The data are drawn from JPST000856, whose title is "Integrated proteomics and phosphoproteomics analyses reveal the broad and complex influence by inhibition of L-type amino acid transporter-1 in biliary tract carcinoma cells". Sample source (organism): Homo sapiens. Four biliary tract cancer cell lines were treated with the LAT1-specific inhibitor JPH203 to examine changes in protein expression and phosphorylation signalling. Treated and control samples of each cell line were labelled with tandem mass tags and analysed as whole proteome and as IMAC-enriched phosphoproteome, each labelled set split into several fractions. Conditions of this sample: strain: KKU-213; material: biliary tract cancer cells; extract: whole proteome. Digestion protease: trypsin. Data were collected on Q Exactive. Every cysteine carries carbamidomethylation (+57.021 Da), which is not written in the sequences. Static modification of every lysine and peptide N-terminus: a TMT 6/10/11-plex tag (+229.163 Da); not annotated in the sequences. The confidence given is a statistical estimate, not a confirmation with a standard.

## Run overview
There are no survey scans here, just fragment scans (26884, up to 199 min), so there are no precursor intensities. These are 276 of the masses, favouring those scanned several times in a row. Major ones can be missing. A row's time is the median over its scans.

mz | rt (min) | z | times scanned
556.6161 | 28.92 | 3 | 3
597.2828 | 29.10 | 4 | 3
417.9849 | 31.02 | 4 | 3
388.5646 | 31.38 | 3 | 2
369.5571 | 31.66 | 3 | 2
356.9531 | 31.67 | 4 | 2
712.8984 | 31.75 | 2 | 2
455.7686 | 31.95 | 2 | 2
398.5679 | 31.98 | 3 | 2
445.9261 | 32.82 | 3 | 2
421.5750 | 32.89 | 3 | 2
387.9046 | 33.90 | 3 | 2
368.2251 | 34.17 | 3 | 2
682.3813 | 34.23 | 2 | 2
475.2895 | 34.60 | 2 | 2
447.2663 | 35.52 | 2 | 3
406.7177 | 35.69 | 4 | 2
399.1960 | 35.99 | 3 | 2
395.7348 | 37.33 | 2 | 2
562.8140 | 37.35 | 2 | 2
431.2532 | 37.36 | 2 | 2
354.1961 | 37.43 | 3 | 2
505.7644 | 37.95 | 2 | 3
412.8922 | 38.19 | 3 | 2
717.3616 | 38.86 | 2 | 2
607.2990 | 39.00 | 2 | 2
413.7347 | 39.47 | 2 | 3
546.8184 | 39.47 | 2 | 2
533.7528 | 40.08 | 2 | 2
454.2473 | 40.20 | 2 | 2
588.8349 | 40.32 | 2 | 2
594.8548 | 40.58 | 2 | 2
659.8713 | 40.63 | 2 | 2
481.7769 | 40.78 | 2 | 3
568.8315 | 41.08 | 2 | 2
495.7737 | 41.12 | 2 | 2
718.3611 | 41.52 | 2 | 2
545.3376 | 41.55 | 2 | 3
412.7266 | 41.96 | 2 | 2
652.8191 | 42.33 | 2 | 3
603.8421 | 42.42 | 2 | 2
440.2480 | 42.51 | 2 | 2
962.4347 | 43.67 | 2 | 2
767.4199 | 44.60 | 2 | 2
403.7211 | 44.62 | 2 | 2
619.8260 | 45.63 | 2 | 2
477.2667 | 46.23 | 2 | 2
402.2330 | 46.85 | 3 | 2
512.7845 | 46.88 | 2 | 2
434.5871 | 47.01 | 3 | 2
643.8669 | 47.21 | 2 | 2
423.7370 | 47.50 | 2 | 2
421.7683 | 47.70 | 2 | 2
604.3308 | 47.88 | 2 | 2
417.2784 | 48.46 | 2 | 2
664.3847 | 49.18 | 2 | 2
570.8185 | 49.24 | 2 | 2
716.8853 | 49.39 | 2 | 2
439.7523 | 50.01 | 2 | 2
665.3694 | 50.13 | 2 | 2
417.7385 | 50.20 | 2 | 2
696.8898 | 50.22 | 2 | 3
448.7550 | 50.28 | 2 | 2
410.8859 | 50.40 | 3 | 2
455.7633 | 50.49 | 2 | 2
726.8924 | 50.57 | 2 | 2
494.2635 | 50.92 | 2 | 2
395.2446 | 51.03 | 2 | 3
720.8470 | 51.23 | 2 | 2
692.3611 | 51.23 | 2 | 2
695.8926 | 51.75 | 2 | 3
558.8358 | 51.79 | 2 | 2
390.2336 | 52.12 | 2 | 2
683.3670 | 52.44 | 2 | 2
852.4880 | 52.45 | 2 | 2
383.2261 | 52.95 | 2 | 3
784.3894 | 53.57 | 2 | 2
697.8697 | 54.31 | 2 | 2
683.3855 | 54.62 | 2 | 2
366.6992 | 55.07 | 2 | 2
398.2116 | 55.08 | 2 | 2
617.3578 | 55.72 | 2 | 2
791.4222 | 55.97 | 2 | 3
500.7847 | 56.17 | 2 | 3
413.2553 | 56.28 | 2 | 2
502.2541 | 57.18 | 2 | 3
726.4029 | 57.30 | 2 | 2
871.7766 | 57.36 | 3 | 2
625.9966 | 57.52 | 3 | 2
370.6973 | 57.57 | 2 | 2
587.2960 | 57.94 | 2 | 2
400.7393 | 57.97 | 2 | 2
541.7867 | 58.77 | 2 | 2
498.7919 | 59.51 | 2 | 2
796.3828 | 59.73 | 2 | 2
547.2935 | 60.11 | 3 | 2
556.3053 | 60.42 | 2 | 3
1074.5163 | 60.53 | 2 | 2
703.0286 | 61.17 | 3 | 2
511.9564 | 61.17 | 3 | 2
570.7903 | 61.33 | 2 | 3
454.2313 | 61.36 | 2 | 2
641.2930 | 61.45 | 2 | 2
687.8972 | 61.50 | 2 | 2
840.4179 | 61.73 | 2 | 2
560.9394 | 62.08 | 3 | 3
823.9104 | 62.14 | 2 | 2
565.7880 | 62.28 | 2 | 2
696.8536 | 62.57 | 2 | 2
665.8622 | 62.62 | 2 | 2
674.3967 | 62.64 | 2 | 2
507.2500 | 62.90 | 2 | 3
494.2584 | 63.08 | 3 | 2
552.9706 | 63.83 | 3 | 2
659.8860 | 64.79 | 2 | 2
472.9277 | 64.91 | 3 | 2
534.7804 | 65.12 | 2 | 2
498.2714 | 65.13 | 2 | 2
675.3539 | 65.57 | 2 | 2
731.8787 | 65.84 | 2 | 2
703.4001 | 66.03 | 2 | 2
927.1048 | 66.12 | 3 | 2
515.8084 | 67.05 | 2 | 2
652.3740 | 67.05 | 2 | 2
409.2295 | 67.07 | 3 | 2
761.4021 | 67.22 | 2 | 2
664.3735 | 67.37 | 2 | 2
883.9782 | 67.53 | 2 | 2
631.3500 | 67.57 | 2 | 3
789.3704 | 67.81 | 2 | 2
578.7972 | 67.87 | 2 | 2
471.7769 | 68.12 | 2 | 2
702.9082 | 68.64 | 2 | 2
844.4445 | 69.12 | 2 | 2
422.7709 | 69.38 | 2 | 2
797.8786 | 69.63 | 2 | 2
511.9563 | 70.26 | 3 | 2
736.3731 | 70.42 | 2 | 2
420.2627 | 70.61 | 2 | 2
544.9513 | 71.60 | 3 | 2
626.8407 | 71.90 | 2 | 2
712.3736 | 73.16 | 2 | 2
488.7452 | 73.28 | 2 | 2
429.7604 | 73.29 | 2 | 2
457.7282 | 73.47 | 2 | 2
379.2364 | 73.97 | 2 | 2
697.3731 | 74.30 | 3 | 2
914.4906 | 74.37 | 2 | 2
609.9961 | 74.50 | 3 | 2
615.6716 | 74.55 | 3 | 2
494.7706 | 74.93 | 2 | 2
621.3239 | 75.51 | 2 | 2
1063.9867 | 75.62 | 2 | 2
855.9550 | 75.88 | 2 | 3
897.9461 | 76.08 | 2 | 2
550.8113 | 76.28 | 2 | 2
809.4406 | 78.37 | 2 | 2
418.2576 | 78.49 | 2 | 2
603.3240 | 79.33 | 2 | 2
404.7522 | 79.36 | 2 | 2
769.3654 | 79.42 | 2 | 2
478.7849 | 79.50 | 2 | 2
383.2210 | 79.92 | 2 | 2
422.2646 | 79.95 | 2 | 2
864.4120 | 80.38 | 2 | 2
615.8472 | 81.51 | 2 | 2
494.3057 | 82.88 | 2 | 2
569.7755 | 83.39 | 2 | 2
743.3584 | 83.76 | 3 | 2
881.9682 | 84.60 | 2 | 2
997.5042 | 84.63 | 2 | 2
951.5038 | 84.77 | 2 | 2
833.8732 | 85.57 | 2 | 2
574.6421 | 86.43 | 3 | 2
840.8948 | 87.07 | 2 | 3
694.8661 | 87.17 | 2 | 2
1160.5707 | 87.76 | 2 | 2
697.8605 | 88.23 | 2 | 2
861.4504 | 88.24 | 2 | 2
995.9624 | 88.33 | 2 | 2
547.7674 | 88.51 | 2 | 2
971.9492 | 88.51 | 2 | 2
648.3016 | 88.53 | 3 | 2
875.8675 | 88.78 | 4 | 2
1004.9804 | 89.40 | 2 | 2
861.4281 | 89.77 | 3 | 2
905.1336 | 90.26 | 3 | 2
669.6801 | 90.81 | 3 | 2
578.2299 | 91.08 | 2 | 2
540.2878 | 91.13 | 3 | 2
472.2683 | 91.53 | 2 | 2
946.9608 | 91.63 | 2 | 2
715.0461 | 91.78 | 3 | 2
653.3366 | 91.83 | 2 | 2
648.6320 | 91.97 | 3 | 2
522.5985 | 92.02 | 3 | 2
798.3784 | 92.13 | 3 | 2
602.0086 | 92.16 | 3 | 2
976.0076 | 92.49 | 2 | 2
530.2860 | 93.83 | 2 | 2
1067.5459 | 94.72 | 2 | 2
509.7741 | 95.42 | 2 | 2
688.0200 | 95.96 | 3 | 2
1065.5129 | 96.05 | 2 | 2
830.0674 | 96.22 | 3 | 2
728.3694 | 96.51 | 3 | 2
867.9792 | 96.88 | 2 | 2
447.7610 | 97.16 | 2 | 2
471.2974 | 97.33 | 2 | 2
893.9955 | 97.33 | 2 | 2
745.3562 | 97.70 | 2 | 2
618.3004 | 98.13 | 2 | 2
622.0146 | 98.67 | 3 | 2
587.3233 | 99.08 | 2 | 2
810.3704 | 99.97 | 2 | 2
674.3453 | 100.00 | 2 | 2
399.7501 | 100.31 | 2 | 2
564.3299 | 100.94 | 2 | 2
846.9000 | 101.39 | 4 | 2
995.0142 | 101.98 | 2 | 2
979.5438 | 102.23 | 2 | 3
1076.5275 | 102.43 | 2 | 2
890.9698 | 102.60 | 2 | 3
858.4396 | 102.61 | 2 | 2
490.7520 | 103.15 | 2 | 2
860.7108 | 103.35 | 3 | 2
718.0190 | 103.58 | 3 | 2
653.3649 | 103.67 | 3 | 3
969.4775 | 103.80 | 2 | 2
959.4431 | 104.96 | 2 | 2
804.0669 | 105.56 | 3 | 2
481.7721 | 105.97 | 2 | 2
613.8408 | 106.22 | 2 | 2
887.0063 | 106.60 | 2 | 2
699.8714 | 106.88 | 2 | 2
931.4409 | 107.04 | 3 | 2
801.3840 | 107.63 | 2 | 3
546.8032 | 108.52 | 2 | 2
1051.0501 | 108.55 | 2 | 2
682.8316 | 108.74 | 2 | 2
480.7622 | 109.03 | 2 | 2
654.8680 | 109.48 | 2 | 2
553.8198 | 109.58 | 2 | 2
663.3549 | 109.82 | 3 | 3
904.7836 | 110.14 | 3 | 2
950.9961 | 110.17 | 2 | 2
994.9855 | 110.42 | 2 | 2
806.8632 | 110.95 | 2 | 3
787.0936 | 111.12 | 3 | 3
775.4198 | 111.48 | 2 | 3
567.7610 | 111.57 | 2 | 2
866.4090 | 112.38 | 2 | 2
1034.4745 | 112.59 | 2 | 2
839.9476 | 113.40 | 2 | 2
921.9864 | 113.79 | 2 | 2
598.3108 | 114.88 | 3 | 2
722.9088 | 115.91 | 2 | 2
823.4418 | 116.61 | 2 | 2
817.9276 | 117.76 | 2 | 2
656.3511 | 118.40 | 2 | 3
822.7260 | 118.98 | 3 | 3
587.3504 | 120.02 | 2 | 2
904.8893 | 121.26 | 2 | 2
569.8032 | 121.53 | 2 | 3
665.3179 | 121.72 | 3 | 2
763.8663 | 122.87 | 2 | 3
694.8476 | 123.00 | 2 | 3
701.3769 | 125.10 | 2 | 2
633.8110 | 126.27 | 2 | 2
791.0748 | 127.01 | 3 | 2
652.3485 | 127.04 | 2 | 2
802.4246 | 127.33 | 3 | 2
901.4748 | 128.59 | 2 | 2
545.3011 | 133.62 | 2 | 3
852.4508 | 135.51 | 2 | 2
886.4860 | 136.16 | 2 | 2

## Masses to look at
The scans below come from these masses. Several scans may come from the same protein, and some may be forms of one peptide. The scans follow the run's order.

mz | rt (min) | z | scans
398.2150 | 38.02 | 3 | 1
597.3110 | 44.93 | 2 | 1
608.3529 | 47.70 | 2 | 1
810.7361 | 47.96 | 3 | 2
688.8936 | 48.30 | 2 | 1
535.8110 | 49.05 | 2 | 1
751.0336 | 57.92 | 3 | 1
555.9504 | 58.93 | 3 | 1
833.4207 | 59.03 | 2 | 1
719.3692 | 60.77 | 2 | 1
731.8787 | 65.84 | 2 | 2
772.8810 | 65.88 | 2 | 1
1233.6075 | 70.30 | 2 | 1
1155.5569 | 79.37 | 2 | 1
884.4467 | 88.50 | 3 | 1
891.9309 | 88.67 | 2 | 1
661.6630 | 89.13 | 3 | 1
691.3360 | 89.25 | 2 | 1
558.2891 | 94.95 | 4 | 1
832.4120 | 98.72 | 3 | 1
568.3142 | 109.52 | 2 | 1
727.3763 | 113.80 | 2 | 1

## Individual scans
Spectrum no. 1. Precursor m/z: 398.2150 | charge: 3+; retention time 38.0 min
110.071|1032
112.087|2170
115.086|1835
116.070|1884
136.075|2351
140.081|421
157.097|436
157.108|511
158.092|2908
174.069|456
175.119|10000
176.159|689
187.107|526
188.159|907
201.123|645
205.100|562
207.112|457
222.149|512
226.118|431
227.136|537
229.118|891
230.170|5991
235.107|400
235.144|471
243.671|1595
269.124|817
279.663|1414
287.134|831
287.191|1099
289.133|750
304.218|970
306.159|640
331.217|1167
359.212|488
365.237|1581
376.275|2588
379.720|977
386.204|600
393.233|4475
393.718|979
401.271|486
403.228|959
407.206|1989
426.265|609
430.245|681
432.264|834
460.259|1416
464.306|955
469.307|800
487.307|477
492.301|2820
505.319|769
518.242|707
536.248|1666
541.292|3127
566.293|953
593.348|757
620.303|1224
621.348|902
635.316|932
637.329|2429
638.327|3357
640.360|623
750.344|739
Match: GRDVETMR (prob. 99%)
Peaks accounted for: 175.119 -> y1 +R, 306.159 -> y2 +M, 407.206 -> y3 +T, 536.248 -> y4 +E, 635.316 -> y5 +V, 750.344 -> y6 +D, 287.191 -> b1 +G, 222.149 -> b2²⁺ +R, 279.663 -> b3²⁺ +D, 393.718 -> b5²⁺ +VE, 157.108 -> y1-H2O, 158.092 -> y1-NH3, 289.133 -> y2-NH3, 518.242 -> y4-H2O, 426.265 -> b2-NH3, 541.292 -> b3-NH3, 640.360 -> b4-NH3, 112.087 -> immonium R-NH3, 230.170 -> whole tag

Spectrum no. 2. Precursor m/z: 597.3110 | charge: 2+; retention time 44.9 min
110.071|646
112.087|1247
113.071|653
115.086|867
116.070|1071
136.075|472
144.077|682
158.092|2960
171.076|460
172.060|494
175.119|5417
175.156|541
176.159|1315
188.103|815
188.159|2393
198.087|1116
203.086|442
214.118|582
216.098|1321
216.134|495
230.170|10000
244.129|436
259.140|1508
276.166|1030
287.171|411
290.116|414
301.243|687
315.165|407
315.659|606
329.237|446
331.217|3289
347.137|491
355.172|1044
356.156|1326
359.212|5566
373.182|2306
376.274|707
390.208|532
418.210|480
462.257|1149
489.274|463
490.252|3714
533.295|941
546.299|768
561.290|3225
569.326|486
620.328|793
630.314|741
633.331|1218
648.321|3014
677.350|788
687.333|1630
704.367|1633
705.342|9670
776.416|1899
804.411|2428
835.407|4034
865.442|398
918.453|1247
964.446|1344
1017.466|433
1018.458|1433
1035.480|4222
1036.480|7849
Match: EMASGVNTR (prob. 99%)
Peaks accounted for: 175.119 -> y1 +R, 276.166 -> y2 +T, 390.208 -> y3 +N, 489.274 -> y4 +V, 546.299 -> y5 +G, 633.331 -> y6 +S, 704.367 -> y7 +A, 835.407 -> y8 +M, 418.210 -> y8²⁺, 359.212 -> b1 +E, 490.252 -> b2 +M, 561.290 -> b3 +A, 648.321 -> b4 +S, 705.342 -> b5 +G, 804.411 -> b6 +V, 918.453 -> b7 +N, 158.092 -> y1-NH3, 259.140 -> y2-NH3, 373.182 -> y3-NH3, 630.314 -> b4-H2O, 687.333 -> b5-H2O, 331.217 -> a1, 462.257 -> a2, 533.295 -> a3, 620.328 -> a4, 677.350 -> a5, 776.416 -> a6, 188.103 -> internal-NT-CO, 198.087 -> internal-NT-H2O, 203.086 -> internal-MA, 214.118 -> internal-VN, 216.098 -> internal-NT, 244.129 -> internal-SGV, 290.116 -> internal-MAS, 315.165 -> internal-VNT, 347.137 -> internal-MASG, 112.087 -> immonium R-NH3, 230.170 -> whole tag

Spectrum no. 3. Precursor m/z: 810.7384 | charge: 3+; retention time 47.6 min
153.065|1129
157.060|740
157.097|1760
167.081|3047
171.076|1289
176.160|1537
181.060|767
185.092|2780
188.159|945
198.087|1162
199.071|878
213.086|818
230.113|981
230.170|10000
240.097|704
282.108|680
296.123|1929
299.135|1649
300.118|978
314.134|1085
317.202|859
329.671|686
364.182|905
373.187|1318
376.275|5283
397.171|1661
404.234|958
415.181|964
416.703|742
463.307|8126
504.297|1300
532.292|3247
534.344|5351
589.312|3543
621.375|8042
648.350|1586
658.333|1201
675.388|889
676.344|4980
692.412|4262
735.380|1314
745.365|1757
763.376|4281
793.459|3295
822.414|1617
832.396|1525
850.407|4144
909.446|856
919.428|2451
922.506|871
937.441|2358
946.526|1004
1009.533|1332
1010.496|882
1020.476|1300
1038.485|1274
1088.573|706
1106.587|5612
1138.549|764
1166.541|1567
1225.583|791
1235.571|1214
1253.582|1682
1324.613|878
Match: SSQGSSSSTQSAPSETASASK (prob. 99%)
Peaks accounted for: 376.275 -> y1 +K, 463.307 -> y2 +S, 534.344 -> y3 +A, 621.375 -> y4 +S, 692.412 -> y5 +A, 793.459 -> y6 +T, 922.506 -> y7 +E, 1009.533 -> y8 +S, 1106.587 -> y9 +P, 317.202 -> b1 +S, 404.234 -> b2 +S, 532.292 -> b3 +Q, 589.312 -> b4 +G, 676.344 -> b5 +S, 763.376 -> b6 +S, 850.407 -> b7 +S, 937.441 -> b8 +S, 1038.485 -> b9 +T, 1166.541 -> b10 +Q, 1253.582 -> b11 +S, 1324.613 -> b12 +A, 675.388 -> y5-NH3, 1088.573 -> y9-H2O, 658.333 -> b5-H2O, 745.365 -> b6-H2O, 832.396 -> b7-H2O, 919.428 -> b8-H2O, 1020.476 -> b9-H2O, 1235.571 -> b11-H2O, 504.297 -> a3, 648.350 -> a5, 735.380 -> a6, 822.414 -> a7, 909.446 -> a8, 1010.496 -> a9, 1138.549 -> a10, 1225.583 -> a11, 157.097 -> internal-PS-CO, 167.081 -> internal-PS-H2O, 185.092 -> internal-PS, 230.113 -> internal-TQ, 296.123 -> internal-PSE-H2O, 314.134 -> internal-PSE, 415.181 -> internal-PSET, 230.170 -> whole tag

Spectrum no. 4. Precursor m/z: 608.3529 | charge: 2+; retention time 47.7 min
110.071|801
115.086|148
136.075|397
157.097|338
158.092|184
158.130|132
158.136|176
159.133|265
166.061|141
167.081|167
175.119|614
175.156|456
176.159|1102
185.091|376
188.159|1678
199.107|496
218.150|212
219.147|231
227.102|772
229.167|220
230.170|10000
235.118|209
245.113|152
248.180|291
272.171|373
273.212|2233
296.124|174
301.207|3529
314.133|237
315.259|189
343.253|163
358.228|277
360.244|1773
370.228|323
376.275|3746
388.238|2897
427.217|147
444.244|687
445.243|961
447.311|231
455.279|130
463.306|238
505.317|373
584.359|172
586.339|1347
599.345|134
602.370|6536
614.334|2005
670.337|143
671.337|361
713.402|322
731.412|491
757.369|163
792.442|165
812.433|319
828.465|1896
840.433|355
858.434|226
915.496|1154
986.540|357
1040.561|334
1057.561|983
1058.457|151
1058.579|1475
Match: ASPEPEK (prob. 99%)
Peaks accounted for: 376.275 -> y1 +K, 505.317 -> y2 +E, 602.370 -> y3 +P, 731.412 -> y4 +E, 828.465 -> y5 +P, 915.496 -> y6 +S, 301.207 -> b1 +A, 388.238 -> b2 +S, 614.334 -> b4 +PE, 840.433 -> b6 +PE, 584.359 -> y3-H2O, 713.402 -> y4-H2O, 370.228 -> b2-H2O, 273.212 -> a1, 360.244 -> a2, 586.339 -> a4, 812.433 -> a6, 599.345 -> precursor-H2O²⁺, 157.097 -> internal-SP-CO, 167.081 -> internal-SP-H2O, 185.091 -> internal-SP, 199.107 -> internal-PE-CO, 227.102 -> internal-PE, 296.124 -> internal-SPE-H2O, 314.133 -> internal-SPE, 230.170 -> whole tag

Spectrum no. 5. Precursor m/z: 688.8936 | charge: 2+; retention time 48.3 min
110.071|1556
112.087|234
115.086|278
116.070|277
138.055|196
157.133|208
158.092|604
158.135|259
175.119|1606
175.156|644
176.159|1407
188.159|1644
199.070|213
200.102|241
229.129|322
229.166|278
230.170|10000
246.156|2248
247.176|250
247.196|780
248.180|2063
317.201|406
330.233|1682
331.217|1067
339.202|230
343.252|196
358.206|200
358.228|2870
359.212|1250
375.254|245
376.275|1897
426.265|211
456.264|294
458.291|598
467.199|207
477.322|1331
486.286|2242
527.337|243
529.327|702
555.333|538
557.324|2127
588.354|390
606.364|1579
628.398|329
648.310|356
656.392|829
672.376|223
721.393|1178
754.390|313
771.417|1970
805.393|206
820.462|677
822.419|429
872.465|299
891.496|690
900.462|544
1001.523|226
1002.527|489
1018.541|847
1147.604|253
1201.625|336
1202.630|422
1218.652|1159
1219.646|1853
Match: QQAVDETK (prob. 99%)
Peaks accounted for: 376.275 -> y1 +K, 477.322 -> y2 +T, 606.364 -> y3 +E, 721.393 -> y4 +D, 820.462 -> y5 +V, 891.496 -> y6 +A, 358.228 -> b1 +Q, 486.286 -> b2 +Q, 557.324 -> b3 +A, 656.392 -> b4 +V, 771.417 -> b5 +D, 900.462 -> b6 +E, 588.354 -> y3-H2O, 1002.527 -> y7-NH3, 754.390 -> b5-NH3, 330.233 -> a1, 458.291 -> a2, 529.327 -> a3, 628.398 -> a4, 872.465 -> a6, 230.170 -> whole tag

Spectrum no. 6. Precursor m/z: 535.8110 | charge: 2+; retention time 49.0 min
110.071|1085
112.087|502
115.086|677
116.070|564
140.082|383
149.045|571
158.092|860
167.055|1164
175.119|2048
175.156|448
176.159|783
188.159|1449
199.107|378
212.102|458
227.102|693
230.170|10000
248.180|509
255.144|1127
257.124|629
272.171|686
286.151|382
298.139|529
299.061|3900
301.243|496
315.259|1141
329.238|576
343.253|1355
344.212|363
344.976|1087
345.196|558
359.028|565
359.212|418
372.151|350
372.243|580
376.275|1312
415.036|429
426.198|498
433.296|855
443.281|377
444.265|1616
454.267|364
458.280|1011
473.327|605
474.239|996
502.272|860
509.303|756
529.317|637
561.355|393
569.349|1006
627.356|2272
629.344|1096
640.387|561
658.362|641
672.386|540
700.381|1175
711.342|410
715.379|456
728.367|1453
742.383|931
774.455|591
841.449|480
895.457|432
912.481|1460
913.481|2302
Match: VN[Deamidated]GQAVPR (prob. 99%)
Peaks accounted for: 175.119 -> y1 +R, 272.171 -> y2 +P, 627.356 -> y6, 742.383 -> y7 +N[Deamidated], 329.238 -> b1 +V, 444.265 -> b2 +N[Deamidated], 629.344 -> b4 +GQ, 700.381 -> b5 +A, 158.092 -> y1-NH3, 255.144 -> y2-NH3, 301.243 -> a1, 672.386 -> a5, 257.124 -> internal-GQA, 372.151 -> internal-N[Deamidated]GQA, 112.087 -> immonium R-NH3, 230.170 -> whole tag

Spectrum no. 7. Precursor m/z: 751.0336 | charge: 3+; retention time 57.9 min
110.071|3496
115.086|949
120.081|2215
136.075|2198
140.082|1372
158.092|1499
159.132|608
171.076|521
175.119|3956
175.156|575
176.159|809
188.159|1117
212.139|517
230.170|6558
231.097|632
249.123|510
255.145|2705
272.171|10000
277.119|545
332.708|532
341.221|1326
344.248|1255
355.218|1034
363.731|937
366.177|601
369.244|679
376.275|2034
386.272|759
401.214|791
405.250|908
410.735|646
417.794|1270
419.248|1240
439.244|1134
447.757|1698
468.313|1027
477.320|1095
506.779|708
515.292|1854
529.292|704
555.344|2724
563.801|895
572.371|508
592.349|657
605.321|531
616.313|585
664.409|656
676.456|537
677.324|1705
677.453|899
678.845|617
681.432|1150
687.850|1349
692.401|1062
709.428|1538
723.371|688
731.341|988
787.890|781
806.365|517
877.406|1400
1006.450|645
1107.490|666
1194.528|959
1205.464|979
Match: RVSHQGYSTEAEFEEPR (prob. 99%)
Peaks accounted for: 175.119 -> y1 +R, 272.171 -> y2 +P, 401.214 -> y3 +E, 677.324 -> y5 +FE, 806.365 -> y6 +E, 877.406 -> y7 +A, 1006.450 -> y8 +E, 1107.490 -> y9 +T, 1194.528 -> y10 +S, 386.272 -> b1 +R, 572.371 -> b3 +VS, 709.428 -> b4 +H, 355.218 -> b4²⁺, 419.248 -> b5²⁺ +Q, 447.757 -> b6²⁺ +G, 529.292 -> b7²⁺ +Y, 687.850 -> b10²⁺ +STE, 723.371 -> b11²⁺ +A, 787.890 -> b12²⁺ +E, 158.092 -> y1-NH3, 255.145 -> y2-NH3, 468.313 -> b2-NH3, 555.344 -> b3-NH3, 692.401 -> b4-NH3, 410.735 -> b5-NH3²⁺, 439.244 -> b6-NH3²⁺, 563.801 -> b8-H2O²⁺, 678.845 -> b10-H2O²⁺, 681.432 -> a4, 231.097 -> internal-TE, 249.123 -> internal-EF-CO, 277.119 -> internal-EF, 110.071 -> immonium H, 120.081 -> immonium F, 136.075 -> immonium Y, 230.170 -> whole tag

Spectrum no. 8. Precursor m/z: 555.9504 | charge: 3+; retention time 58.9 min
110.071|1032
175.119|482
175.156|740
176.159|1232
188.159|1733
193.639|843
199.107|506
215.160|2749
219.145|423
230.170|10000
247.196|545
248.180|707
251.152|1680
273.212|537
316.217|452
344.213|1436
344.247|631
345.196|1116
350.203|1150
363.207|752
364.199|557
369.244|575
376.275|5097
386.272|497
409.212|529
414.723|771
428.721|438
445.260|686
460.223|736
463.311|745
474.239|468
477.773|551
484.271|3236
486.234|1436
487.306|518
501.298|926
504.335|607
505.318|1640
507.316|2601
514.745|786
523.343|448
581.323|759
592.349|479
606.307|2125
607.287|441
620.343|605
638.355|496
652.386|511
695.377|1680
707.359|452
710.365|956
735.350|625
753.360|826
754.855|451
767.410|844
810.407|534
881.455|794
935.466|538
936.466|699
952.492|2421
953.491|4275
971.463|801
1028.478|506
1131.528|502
Match: RDPEEDGMMK (prob. 99%)
Peaks accounted for: 376.275 -> y1 +K, 507.316 -> y2 +M, 638.355 -> y3 +M, 695.377 -> y4 +G, 810.407 -> y5 +D, 386.272 -> b1 +R, 193.639 -> b1²⁺, 501.298 -> b2 +D, 251.152 -> b2²⁺, 364.199 -> b4²⁺ +PE, 428.721 -> b5²⁺ +E, 971.463 -> b6 +D, 486.234 -> b6²⁺, 1028.478 -> b7 +G, 514.745 -> b7²⁺, 620.343 -> y3-H2O, 484.271 -> b2-NH3, 581.323 -> b3-NH3, 710.365 -> b4-NH3, 230.170 -> whole tag

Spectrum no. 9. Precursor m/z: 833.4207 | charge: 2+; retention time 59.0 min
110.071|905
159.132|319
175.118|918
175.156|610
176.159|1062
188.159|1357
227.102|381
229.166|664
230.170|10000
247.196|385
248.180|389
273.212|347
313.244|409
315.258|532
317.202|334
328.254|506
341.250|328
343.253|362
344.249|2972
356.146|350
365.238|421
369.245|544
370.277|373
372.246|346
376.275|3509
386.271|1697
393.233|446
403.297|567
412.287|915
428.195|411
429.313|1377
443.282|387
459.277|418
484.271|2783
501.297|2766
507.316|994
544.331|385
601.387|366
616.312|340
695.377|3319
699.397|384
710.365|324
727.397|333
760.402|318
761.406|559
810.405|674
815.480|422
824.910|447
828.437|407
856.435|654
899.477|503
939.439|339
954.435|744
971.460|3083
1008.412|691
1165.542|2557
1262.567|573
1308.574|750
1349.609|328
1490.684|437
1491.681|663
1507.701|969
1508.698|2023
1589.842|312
The same neutral mass as scan 8, in a different charge state and at about the same time. Shared peaks include that scan's b1, b2, b6, y1, y2, y4 and y5.
Match: RDPEEDGMMK (prob. 99%)
Peaks accounted for: 376.275 -> y1 +K, 507.316 -> y2 +M, 695.377 -> y4 +GM, 810.405 -> y5 +D, 939.439 -> y6 +E, 1165.542 -> y8 +PE, 386.271 -> b1 +R, 501.297 -> b2 +D, 727.397 -> b4 +PE, 856.435 -> b5 +E, 971.460 -> b6 +D, 1262.567 -> y9-H2O, 484.271 -> b2-NH3, 710.365 -> b4-NH3, 954.435 -> b6-NH3, 699.397 -> a4, 828.437 -> a5, 824.910 -> precursor-NH3²⁺, 356.146 -> internal-PEE, 230.170 -> whole tag

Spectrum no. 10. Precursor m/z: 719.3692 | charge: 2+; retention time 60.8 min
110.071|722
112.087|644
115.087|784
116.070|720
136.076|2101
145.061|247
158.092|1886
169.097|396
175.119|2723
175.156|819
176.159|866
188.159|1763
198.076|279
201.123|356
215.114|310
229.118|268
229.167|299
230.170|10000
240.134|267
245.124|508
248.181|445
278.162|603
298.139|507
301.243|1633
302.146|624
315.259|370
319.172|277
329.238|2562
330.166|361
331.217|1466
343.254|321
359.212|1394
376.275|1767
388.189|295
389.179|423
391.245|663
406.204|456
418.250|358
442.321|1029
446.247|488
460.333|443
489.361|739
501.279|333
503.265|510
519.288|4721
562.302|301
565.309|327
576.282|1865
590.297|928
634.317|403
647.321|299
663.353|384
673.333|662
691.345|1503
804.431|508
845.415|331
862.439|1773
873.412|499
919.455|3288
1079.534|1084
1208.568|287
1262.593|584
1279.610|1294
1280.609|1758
Match: ESGSTLDLSGSR (prob. 90%)
Peaks accounted for: 175.119 -> y1 +R, 319.172 -> y3 +GS, 406.204 -> y4 +S, 519.288 -> y5 +L, 634.317 -> y6 +D, 1079.534 -> y11, 359.212 -> b1 +E, 446.247 -> b2 +S, 503.265 -> b3 +G, 590.297 -> b4 +S, 691.345 -> b5 +T, 804.431 -> b6 +L, 919.455 -> b7 +D, 158.092 -> y1-NH3, 245.124 -> y2-NH3, 302.146 -> y3-NH3, 388.189 -> y4-H2O, 389.179 -> y4-NH3, 501.279 -> y5-H2O, 673.333 -> b5-H2O, 331.217 -> a1, 418.250 -> a2, 562.302 -> a4, 663.353 -> a5, 330.166 -> internal-TLD, 112.087 -> immonium R-NH3, 230.170 -> whole tag

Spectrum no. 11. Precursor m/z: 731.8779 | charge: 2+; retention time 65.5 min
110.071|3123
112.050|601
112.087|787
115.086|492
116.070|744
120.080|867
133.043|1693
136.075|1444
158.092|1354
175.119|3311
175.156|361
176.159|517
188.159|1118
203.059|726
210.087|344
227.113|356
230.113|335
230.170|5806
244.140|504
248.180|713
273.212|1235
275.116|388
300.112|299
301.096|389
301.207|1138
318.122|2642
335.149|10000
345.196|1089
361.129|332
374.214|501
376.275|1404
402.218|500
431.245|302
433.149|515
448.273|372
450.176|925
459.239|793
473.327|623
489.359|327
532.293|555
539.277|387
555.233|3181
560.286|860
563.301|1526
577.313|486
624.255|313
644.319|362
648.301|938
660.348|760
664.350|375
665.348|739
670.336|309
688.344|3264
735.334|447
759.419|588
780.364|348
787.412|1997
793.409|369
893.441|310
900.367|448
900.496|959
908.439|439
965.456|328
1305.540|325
Match: N[Deamidated]NTQVLIN[Deamidated]CR (prob. 98%)
Peaks accounted for: 175.119 -> y1 +R, 335.149 -> y2 +C, 450.176 -> y3 +N[Deamidated], 345.196 -> b1 +N[Deamidated], 459.239 -> b2 +N, 560.286 -> b3 +T, 688.344 -> b4 +Q, 787.412 -> b5 +V, 900.496 -> b6 +L, 158.092 -> y1-NH3, 318.122 -> y2-NH3, 433.149 -> y3-NH3, 670.336 -> b4-H2O, 431.245 -> a2, 532.293 -> a3, 660.348 -> a4, 759.419 -> a5, 230.113 -> internal-TQ, 112.087 -> immonium R-NH3, 133.043 -> immonium C(cam), 230.170 -> whole tag

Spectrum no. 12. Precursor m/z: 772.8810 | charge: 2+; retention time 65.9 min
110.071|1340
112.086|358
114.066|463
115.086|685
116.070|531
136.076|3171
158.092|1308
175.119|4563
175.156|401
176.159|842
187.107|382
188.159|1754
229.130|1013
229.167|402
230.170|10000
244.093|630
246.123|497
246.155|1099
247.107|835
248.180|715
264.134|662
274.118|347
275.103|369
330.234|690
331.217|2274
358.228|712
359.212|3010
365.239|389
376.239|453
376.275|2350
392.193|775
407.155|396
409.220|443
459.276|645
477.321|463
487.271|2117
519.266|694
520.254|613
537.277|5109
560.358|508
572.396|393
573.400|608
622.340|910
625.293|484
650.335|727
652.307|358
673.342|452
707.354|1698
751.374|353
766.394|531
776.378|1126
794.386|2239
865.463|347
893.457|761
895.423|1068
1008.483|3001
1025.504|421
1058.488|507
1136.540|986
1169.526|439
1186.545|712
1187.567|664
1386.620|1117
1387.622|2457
Match: EQYGSVDQYAR (prob. 99%)
Peaks accounted for: 175.119 -> y1 +R, 246.155 -> y2 +A, 409.220 -> y3 +Y, 537.277 -> y4 +Q, 652.307 -> y5 +D, 751.374 -> y6 +V, 895.423 -> y8 +GS, 1058.488 -> y9 +Y, 1186.545 -> y10 +Q, 359.212 -> b1 +E, 487.271 -> b2 +Q, 650.335 -> b3 +Y, 707.354 -> b4 +G, 794.386 -> b5 +S, 893.457 -> b6 +V, 1008.483 -> b7 +D, 1136.540 -> b8 +Q, 158.092 -> y1-NH3, 229.130 -> y2-NH3, 392.193 -> y3-NH3, 519.266 -> y4-H2O, 520.254 -> y4-NH3, 1169.526 -> y10-NH3, 776.378 -> b5-H2O, 331.217 -> a1, 459.276 -> a2, 622.340 -> a3, 766.394 -> a5, 865.463 -> a6, 187.107 -> internal-SV, 244.093 -> internal-DQ, 407.155 -> internal-DQY, 112.086 -> immonium R-NH3, 136.076 -> immonium Y, 230.170 -> whole tag

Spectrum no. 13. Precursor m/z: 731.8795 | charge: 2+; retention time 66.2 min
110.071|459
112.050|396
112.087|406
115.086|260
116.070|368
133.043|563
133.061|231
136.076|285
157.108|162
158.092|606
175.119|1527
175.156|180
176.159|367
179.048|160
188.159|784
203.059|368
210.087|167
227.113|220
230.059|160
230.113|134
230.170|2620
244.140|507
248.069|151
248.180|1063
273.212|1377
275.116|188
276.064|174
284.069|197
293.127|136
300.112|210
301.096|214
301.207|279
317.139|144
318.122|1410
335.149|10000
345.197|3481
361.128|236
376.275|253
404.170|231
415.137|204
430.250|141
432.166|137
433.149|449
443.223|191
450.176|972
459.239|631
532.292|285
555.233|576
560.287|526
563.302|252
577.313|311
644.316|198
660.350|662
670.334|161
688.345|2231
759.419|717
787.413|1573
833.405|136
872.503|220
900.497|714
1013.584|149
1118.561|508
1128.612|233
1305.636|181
Same precursor as scan 11. Shared peaks include scan 11's b2, b3, b4, b5, b6, y1, y2 and y3.
Match: N[Deamidated]NTQVLIN[Deamidated]CR (prob. 99%)
Peaks accounted for: 175.119 -> y1 +R, 335.149 -> y2 +C, 450.176 -> y3 +N[Deamidated], 1118.561 -> y9, 345.197 -> b1 +N[Deamidated], 459.239 -> b2 +N, 560.287 -> b3 +T, 688.345 -> b4 +Q, 787.413 -> b5 +V, 900.497 -> b6 +L, 1013.584 -> b7 +I, 1128.612 -> b8 +N[Deamidated], 157.108 -> y1-H2O, 158.092 -> y1-NH3, 317.139 -> y2-H2O, 318.122 -> y2-NH3, 432.166 -> y3-H2O, 433.149 -> y3-NH3, 670.334 -> b4-H2O, 532.292 -> a3, 660.350 -> a4, 759.419 -> a5, 872.503 -> a6, 230.113 -> internal-TQ, 248.069 -> internal-N[Deamidated]C-CO, 276.064 -> internal-N[Deamidated]C, 443.223 -> internal-NTQV, 112.087 -> immonium R-NH3, 133.043 -> immonium C(cam), 230.170 -> whole tag

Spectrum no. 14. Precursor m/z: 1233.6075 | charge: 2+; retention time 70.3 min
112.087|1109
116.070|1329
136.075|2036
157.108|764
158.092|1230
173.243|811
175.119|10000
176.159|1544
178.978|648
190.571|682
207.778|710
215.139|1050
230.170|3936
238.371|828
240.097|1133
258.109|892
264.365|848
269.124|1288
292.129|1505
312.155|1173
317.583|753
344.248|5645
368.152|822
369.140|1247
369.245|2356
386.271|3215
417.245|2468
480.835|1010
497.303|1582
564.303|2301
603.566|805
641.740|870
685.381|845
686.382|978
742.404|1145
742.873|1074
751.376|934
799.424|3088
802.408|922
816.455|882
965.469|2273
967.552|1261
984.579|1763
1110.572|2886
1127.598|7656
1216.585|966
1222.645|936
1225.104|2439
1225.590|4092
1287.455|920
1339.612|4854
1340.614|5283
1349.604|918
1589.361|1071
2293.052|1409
Match: RQTSGGPVDASSEYQQELER (prob. 90%)
Peaks accounted for: 175.119 -> y1 +R, 417.245 -> y3 +LE, 802.408 -> y6 +QQE, 965.469 -> y7 +Y, 1339.612 -> y11, 386.271 -> b1 +R, 816.455 -> b6, 1127.598 -> b9 +PVD, 751.376 -> b13²⁺, 157.108 -> y1-H2O, 158.092 -> y1-NH3, 497.303 -> b2-NH3, 685.381 -> b4-NH3, 742.404 -> b5-NH3, 799.424 -> b6-NH3, 1110.572 -> b9-NH3, 240.097 -> internal-QE-H2O, 258.109 -> internal-QE, 292.129 -> internal-YQ, 312.155 -> internal-PVD, 112.087 -> immonium R-NH3, 136.075 -> immonium Y, 230.170 -> whole tag, 1340.614 -> y11 isotope

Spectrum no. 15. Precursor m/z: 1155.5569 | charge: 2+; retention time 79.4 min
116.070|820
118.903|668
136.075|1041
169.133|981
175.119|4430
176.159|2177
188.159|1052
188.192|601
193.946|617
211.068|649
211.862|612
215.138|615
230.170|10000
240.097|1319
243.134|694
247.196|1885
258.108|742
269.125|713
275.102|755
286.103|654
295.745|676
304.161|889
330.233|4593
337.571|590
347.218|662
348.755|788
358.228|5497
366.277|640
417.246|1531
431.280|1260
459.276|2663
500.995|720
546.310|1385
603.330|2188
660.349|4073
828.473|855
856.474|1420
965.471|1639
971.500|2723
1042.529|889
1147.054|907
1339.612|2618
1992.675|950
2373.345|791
Against scan 14, this peptide measures about 156.10 Da lighter. Recurring here: that scan's y1, y3, y7 and y11. Moved by the same mass: scan 14's b6 to 660.349 (b5 here), b9 to 971.500 (b8 here).
Match: QTSGGPVDASSEYQQELER (prob. 99%)
Peaks accounted for: 175.119 -> y1 +R, 304.161 -> y2 +E, 417.246 -> y3 +L, 965.471 -> y7, 1339.612 -> y11, 358.228 -> b1 +Q, 459.276 -> b2 +T, 546.310 -> b3 +S, 603.330 -> b4 +G, 660.349 -> b5 +G, 856.474 -> b7 +PV, 971.500 -> b8 +D, 1042.529 -> b9 +A, 330.233 -> a1, 431.280 -> a2, 828.473 -> a7, 215.138 -> internal-EL-CO, 240.097 -> internal-QE-H2O, 243.134 -> internal-EL, 258.108 -> internal-QE, 136.075 -> immonium Y, 230.170 -> whole tag

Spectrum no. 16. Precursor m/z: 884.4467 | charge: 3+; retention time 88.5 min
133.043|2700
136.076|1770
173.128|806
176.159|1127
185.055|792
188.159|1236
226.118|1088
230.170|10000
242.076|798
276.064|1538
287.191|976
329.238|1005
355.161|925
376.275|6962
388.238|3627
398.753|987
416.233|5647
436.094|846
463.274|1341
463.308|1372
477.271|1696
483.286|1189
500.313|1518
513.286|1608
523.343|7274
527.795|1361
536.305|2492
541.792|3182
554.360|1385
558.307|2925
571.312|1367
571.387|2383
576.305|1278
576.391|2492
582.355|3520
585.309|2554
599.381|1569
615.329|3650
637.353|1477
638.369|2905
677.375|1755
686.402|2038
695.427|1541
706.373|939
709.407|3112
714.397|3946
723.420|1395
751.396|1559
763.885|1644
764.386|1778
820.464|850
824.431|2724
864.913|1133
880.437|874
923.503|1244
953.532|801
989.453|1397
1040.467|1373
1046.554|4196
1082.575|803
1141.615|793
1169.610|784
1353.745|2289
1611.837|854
Match: RNVPQEESLEDSDVDADFK (prob. 99%)
Peaks accounted for: 376.275 -> y1 +K, 523.343 -> y2 +F, 638.369 -> y3 +D, 709.407 -> y4 +A, 824.431 -> y5 +D, 923.503 -> y6 +V, 500.313 -> b2 +RN, 599.381 -> b3 +V, 953.532 -> b6 +PQE, 477.271 -> b6²⁺, 1082.575 -> b7 +E, 541.792 -> b7²⁺, 1169.610 -> b8 +S, 585.309 -> b8²⁺, 706.373 -> b10²⁺ +LE, 763.885 -> b11²⁺ +D, 864.913 -> b13²⁺ +SD, 483.286 -> b2-NH3, 582.355 -> b3-NH3, 576.305 -> b8-H2O²⁺, 571.387 -> a3, 1141.615 -> a8, 355.161 -> internal-PQE, 230.170 -> whole tag, 764.386 -> b11²⁺ isotope
Looks chimeric with: GEPPLPEEDLSK, 2+, precursor 884.99. Ions: 416.233 -> b2, 463.308 -> y2, 513.286 -> b3, 576.391 -> y3, 723.420 -> b5, 820.464 -> y5, 1046.554 -> y7, 1353.745 -> y10

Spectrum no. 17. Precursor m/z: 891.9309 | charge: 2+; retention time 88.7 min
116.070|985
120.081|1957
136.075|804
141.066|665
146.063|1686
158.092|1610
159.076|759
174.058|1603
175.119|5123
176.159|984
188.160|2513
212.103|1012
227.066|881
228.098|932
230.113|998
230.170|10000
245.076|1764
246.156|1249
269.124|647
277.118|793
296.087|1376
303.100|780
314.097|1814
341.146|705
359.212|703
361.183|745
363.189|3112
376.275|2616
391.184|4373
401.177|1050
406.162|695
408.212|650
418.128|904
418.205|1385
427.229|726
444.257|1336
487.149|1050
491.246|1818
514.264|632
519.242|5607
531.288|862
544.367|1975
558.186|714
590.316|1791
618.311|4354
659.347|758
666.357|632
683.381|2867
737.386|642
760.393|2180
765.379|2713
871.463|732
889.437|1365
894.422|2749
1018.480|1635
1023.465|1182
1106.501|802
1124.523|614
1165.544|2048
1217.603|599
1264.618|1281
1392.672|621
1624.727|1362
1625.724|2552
Match: CQ[Deamidated]VFEETQIGGER (prob. 99%)
Peaks accounted for: 175.119 -> y1 +R, 361.183 -> y3 +GE, 418.205 -> y4 +G, 531.288 -> y5 +I, 659.347 -> y6 +Q, 760.393 -> y7 +T, 889.437 -> y8 +E, 1018.480 -> y9 +E, 1165.544 -> y10 +F, 1264.618 -> y11 +V, 519.242 -> b2 +CQ[Deamidated], 618.311 -> b3 +V, 765.379 -> b4 +F, 894.422 -> b5 +E, 1023.465 -> b6 +E, 158.092 -> y1-NH3, 401.177 -> y4-NH3, 514.264 -> y5-NH3, 1106.501 -> b7-H2O, 491.246 -> a2, 590.316 -> a3, 737.386 -> a4, 212.103 -> internal-TQ-H2O, 230.113 -> internal-TQ, 277.118 -> internal-FE, 406.162 -> internal-FEE, 120.081 -> immonium F, 230.170 -> whole tag

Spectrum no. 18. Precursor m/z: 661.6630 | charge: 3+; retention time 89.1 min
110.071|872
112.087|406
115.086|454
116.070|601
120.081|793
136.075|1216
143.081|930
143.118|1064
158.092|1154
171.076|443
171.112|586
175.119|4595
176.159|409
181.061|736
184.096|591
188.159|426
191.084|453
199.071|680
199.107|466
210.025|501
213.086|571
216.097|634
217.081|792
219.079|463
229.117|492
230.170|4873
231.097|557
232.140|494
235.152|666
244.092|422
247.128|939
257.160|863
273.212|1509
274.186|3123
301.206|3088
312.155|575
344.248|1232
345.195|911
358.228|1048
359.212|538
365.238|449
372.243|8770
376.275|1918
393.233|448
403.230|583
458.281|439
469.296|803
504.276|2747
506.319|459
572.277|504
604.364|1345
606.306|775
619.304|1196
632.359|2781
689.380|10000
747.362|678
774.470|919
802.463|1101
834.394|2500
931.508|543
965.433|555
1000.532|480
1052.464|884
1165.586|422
Match: AAPYGIESMSQDTEVR (prob. 99%)
Peaks accounted for: 175.119 -> y1 +R, 274.186 -> y2 +V, 403.230 -> y3 +E, 504.276 -> y4 +T, 619.304 -> y5 +D, 747.362 -> y6 +Q, 834.394 -> y7 +S, 965.433 -> y8 +M, 1052.464 -> y9 +S, 301.206 -> b1 +A, 372.243 -> b2 +A, 469.296 -> b3 +P, 632.359 -> b4 +Y, 689.380 -> b5 +G, 802.463 -> b6 +I, 931.508 -> b7 +E, 158.092 -> y1-NH3, 257.160 -> y2-NH3, 1000.532 -> b8-H2O, 273.212 -> a1, 344.248 -> a2, 604.364 -> a4, 774.470 -> a6, 143.118 -> internal-GI-CO, 171.112 -> internal-GI, 191.084 -> internal-SM-CO, 199.071 -> internal-ES-H2O, 213.086 -> internal-TE-H2O, 216.097 -> internal-SQ, 217.081 -> internal-ES, 219.079 -> internal-SM, 229.117 -> internal-EV, 231.097 -> internal-TE, 244.092 -> internal-QD, 112.087 -> immonium R-NH3, 136.075 -> immonium Y, 230.170 -> whole tag

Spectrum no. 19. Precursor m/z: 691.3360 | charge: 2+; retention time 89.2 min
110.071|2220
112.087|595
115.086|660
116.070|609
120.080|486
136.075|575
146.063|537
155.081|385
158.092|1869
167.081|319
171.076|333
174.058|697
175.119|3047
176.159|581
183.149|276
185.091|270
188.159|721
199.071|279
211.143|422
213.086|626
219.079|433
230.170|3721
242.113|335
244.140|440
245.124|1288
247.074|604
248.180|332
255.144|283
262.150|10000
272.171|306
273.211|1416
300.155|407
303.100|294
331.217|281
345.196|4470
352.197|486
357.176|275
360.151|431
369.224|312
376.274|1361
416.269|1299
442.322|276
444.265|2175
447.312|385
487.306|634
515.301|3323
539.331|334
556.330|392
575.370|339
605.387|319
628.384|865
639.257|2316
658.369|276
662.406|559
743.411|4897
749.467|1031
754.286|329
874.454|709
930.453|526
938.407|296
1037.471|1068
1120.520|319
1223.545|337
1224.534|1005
Match: DVAIDMMDSR (prob. 99%)
Peaks accounted for: 175.119 -> y1 +R, 262.150 -> y2 +S, 639.257 -> y5 +MMD, 754.286 -> y6 +D, 938.407 -> y8 +AI, 1037.471 -> y9 +V, 345.196 -> b1 +D, 444.265 -> b2 +V, 515.301 -> b3 +A, 628.384 -> b4 +I, 743.411 -> b5 +D, 874.454 -> b6 +M, 1120.520 -> b8 +MD, 158.092 -> y1-NH3, 244.140 -> y2-H2O, 245.124 -> y2-NH3, 360.151 -> y3-NH3, 416.269 -> a2, 487.306 -> a3, 219.079 -> internal-DM-CO, 247.074 -> internal-DM, 300.155 -> internal-AID, 112.087 -> immonium R-NH3, 230.170 -> whole tag

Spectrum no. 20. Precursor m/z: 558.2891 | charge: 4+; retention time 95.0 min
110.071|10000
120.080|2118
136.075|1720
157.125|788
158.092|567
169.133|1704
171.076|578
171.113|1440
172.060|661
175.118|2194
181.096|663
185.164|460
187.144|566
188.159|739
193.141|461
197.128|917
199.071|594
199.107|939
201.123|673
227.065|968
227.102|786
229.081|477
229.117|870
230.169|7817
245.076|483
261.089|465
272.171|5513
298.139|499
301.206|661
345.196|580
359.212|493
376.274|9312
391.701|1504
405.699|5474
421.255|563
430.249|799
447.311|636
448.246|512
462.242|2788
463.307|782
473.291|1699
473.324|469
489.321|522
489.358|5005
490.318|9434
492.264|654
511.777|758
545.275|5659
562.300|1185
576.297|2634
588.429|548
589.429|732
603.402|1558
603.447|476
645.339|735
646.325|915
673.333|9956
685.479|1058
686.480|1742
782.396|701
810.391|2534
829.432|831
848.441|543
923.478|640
Match: AEDQHLVEMEDTLNK (prob. 99%)
Peaks accounted for: 376.274 -> y1 +K, 490.318 -> y2 +N, 603.402 -> y3 +L, 301.206 -> b1 +A, 430.249 -> b2 +E, 545.275 -> b3 +D, 673.333 -> b4 +Q, 810.391 -> b5 +H, 405.699 -> b5²⁺, 923.478 -> b6 +L, 462.242 -> b6²⁺, 511.777 -> b7²⁺ +V, 576.297 -> b8²⁺ +E, 473.291 -> y2-NH3, 645.339 -> a4, 782.396 -> a5, 201.123 -> internal-VE-CO, 227.065 -> internal-ED-H2O, 229.117 -> internal-VE, 245.076 -> internal-ED, 261.089 -> internal-EM, 110.071 -> immonium H, 230.169 -> whole tag

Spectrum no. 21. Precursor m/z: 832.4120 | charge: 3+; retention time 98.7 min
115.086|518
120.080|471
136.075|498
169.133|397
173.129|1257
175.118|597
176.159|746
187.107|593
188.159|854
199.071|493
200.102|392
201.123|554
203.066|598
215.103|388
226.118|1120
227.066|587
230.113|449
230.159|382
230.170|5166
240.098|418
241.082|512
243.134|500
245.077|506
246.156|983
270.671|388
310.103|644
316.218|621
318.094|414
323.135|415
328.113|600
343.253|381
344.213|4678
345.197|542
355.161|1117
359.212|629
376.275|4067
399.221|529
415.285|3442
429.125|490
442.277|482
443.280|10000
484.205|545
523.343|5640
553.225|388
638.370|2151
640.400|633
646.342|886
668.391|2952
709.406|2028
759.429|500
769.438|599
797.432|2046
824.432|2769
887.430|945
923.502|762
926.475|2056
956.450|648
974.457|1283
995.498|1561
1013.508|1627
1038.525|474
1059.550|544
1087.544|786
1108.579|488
Against scan 16, the neutral mass is about 156.10 Da lighter. Recurring here: that scan's y1, y2, y3, y4, y5 and y6. Shifted by that mass: scan 16's b2 to 344.213 (b1 here), b3 to 443.280 (b2 here), b6 to 797.432 (b5 here), b7 to 926.475 (b6 here), b8 to 1013.508 (b7 here).
Match: NVPQEESLEDSDVDADFK (prob. 99%)
Peaks accounted for: 376.275 -> y1 +K, 523.343 -> y2 +F, 638.370 -> y3 +D, 709.406 -> y4 +A, 824.432 -> y5 +D, 923.502 -> y6 +V, 1038.525 -> y7 +D, 344.213 -> b1 +N, 443.280 -> b2 +V, 668.391 -> b4 +PQ, 797.432 -> b5 +E, 926.475 -> b6 +E, 1013.508 -> b7 +S, 995.498 -> b7-H2O, 1108.579 -> b8-H2O, 316.218 -> a1, 415.285 -> a2, 640.400 -> a4, 769.438 -> a5, 173.129 -> internal-SL-CO, 187.107 -> internal-DV-CO, 201.123 -> internal-SL, 203.066 -> internal-DS, 215.103 -> internal-DV, 226.118 -> internal-PQ, 227.066 -> internal-ED-H2O, 243.134 -> internal-LE, 245.077 -> internal-ED, 318.094 -> internal-DSD, 355.161 -> internal-PQE, 484.205 -> internal-PQEE, 120.080 -> immonium F, 230.170 -> whole tag

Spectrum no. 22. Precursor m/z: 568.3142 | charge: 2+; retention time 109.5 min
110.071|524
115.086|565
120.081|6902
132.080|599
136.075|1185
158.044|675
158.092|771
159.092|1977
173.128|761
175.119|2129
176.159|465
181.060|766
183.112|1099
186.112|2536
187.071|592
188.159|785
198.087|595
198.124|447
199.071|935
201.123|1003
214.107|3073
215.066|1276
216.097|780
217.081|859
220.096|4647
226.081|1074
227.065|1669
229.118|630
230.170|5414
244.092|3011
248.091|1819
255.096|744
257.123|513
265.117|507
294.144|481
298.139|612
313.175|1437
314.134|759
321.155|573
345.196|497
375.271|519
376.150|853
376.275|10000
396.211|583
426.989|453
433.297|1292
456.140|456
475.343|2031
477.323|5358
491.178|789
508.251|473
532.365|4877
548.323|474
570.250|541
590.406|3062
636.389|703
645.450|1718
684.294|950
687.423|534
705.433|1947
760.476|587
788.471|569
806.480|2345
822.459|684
Match: unassigned

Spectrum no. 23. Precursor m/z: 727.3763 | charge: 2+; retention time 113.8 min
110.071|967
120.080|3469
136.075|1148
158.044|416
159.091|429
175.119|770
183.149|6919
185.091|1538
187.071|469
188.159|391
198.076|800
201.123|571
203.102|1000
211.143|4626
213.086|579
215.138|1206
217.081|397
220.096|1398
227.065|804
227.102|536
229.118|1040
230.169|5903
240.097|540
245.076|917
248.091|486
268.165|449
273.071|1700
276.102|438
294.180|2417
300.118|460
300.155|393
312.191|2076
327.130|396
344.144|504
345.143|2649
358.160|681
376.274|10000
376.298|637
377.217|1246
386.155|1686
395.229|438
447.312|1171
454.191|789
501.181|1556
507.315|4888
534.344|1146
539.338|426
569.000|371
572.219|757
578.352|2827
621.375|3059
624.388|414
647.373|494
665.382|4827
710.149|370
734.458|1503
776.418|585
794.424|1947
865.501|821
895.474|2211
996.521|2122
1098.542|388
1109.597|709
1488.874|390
Match: no confident match

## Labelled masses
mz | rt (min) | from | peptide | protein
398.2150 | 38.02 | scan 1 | GRDVETMR | KPNA3
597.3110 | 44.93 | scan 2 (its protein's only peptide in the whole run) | EMASGVNTR | ATP6V0A1 (rests on one peptide)
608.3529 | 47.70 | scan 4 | ASPEPEK | ZMYND8
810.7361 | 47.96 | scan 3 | SSQGSSSSTQSAPSETASASK | ZMYND8
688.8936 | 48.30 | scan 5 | QQAVDETK | ZMYND8
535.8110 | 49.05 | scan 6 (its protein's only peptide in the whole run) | VN[Deamidated]GQAVPR | RNGTT (rests on one peptide)
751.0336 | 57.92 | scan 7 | RVSHQGYSTEAEFEEPR | LRPAP1
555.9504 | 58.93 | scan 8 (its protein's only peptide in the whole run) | RDPEEDGMMK | STAG2 (rests on one peptide)
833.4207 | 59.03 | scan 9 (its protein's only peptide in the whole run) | RDPEEDGMMK | STAG2 (rests on one peptide)
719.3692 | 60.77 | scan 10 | ESGSTLDLSGSR | ZMYND8
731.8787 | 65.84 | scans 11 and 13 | N[Deamidated]NTQVLIN[Deamidated]CR | SNRPD2
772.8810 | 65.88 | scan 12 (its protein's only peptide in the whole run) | EQYGSVDQYAR | HEATR6 (rests on one peptide)
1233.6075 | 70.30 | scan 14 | RQTSGGPVDASSEYQQELER | ATP5PF
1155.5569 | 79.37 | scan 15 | QTSGGPVDASSEYQQELER | ATP5PF
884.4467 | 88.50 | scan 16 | RNVPQEESLEDSDVDADFK | KPNA3
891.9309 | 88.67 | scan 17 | CQ[Deamidated]VFEETQIGGER | CCT7
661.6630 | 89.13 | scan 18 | AAPYGIESMSQDTEVR | PTPN1
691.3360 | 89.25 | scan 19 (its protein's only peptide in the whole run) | DVAIDMMDSR | STX5 (rests on one peptide)
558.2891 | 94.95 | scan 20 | AEDQHLVEMEDTLNK | CLIP1
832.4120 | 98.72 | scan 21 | NVPQEESLEDSDVDADFK | KPNA3
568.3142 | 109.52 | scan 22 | unlabelled | -
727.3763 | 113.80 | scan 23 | unlabelled | -

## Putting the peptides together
- Scans 1, 16 and 21: 3 peptides of Importin subunit alpha-4 (KPNA3, O00505). These scans cover residues 19-26 and 49-67 of its 521 residues.
- Scans 3, 4, 5 and 10: 4 peptides of MYND-type zinc finger-containing chromatin reader ZMYND8 (ZMYND8, Q9ULU4). These scans cover residues 667-673, 1016-1023, 1085-1105 and 1116-1127 of its 1186 residues.
- Scans 14 and 15: 2 peptides of ATP synthase peripheral stalk subunit F6, mitochondrial (ATP5PF, P18859). These scans cover residues 54-73 of its 108 residues.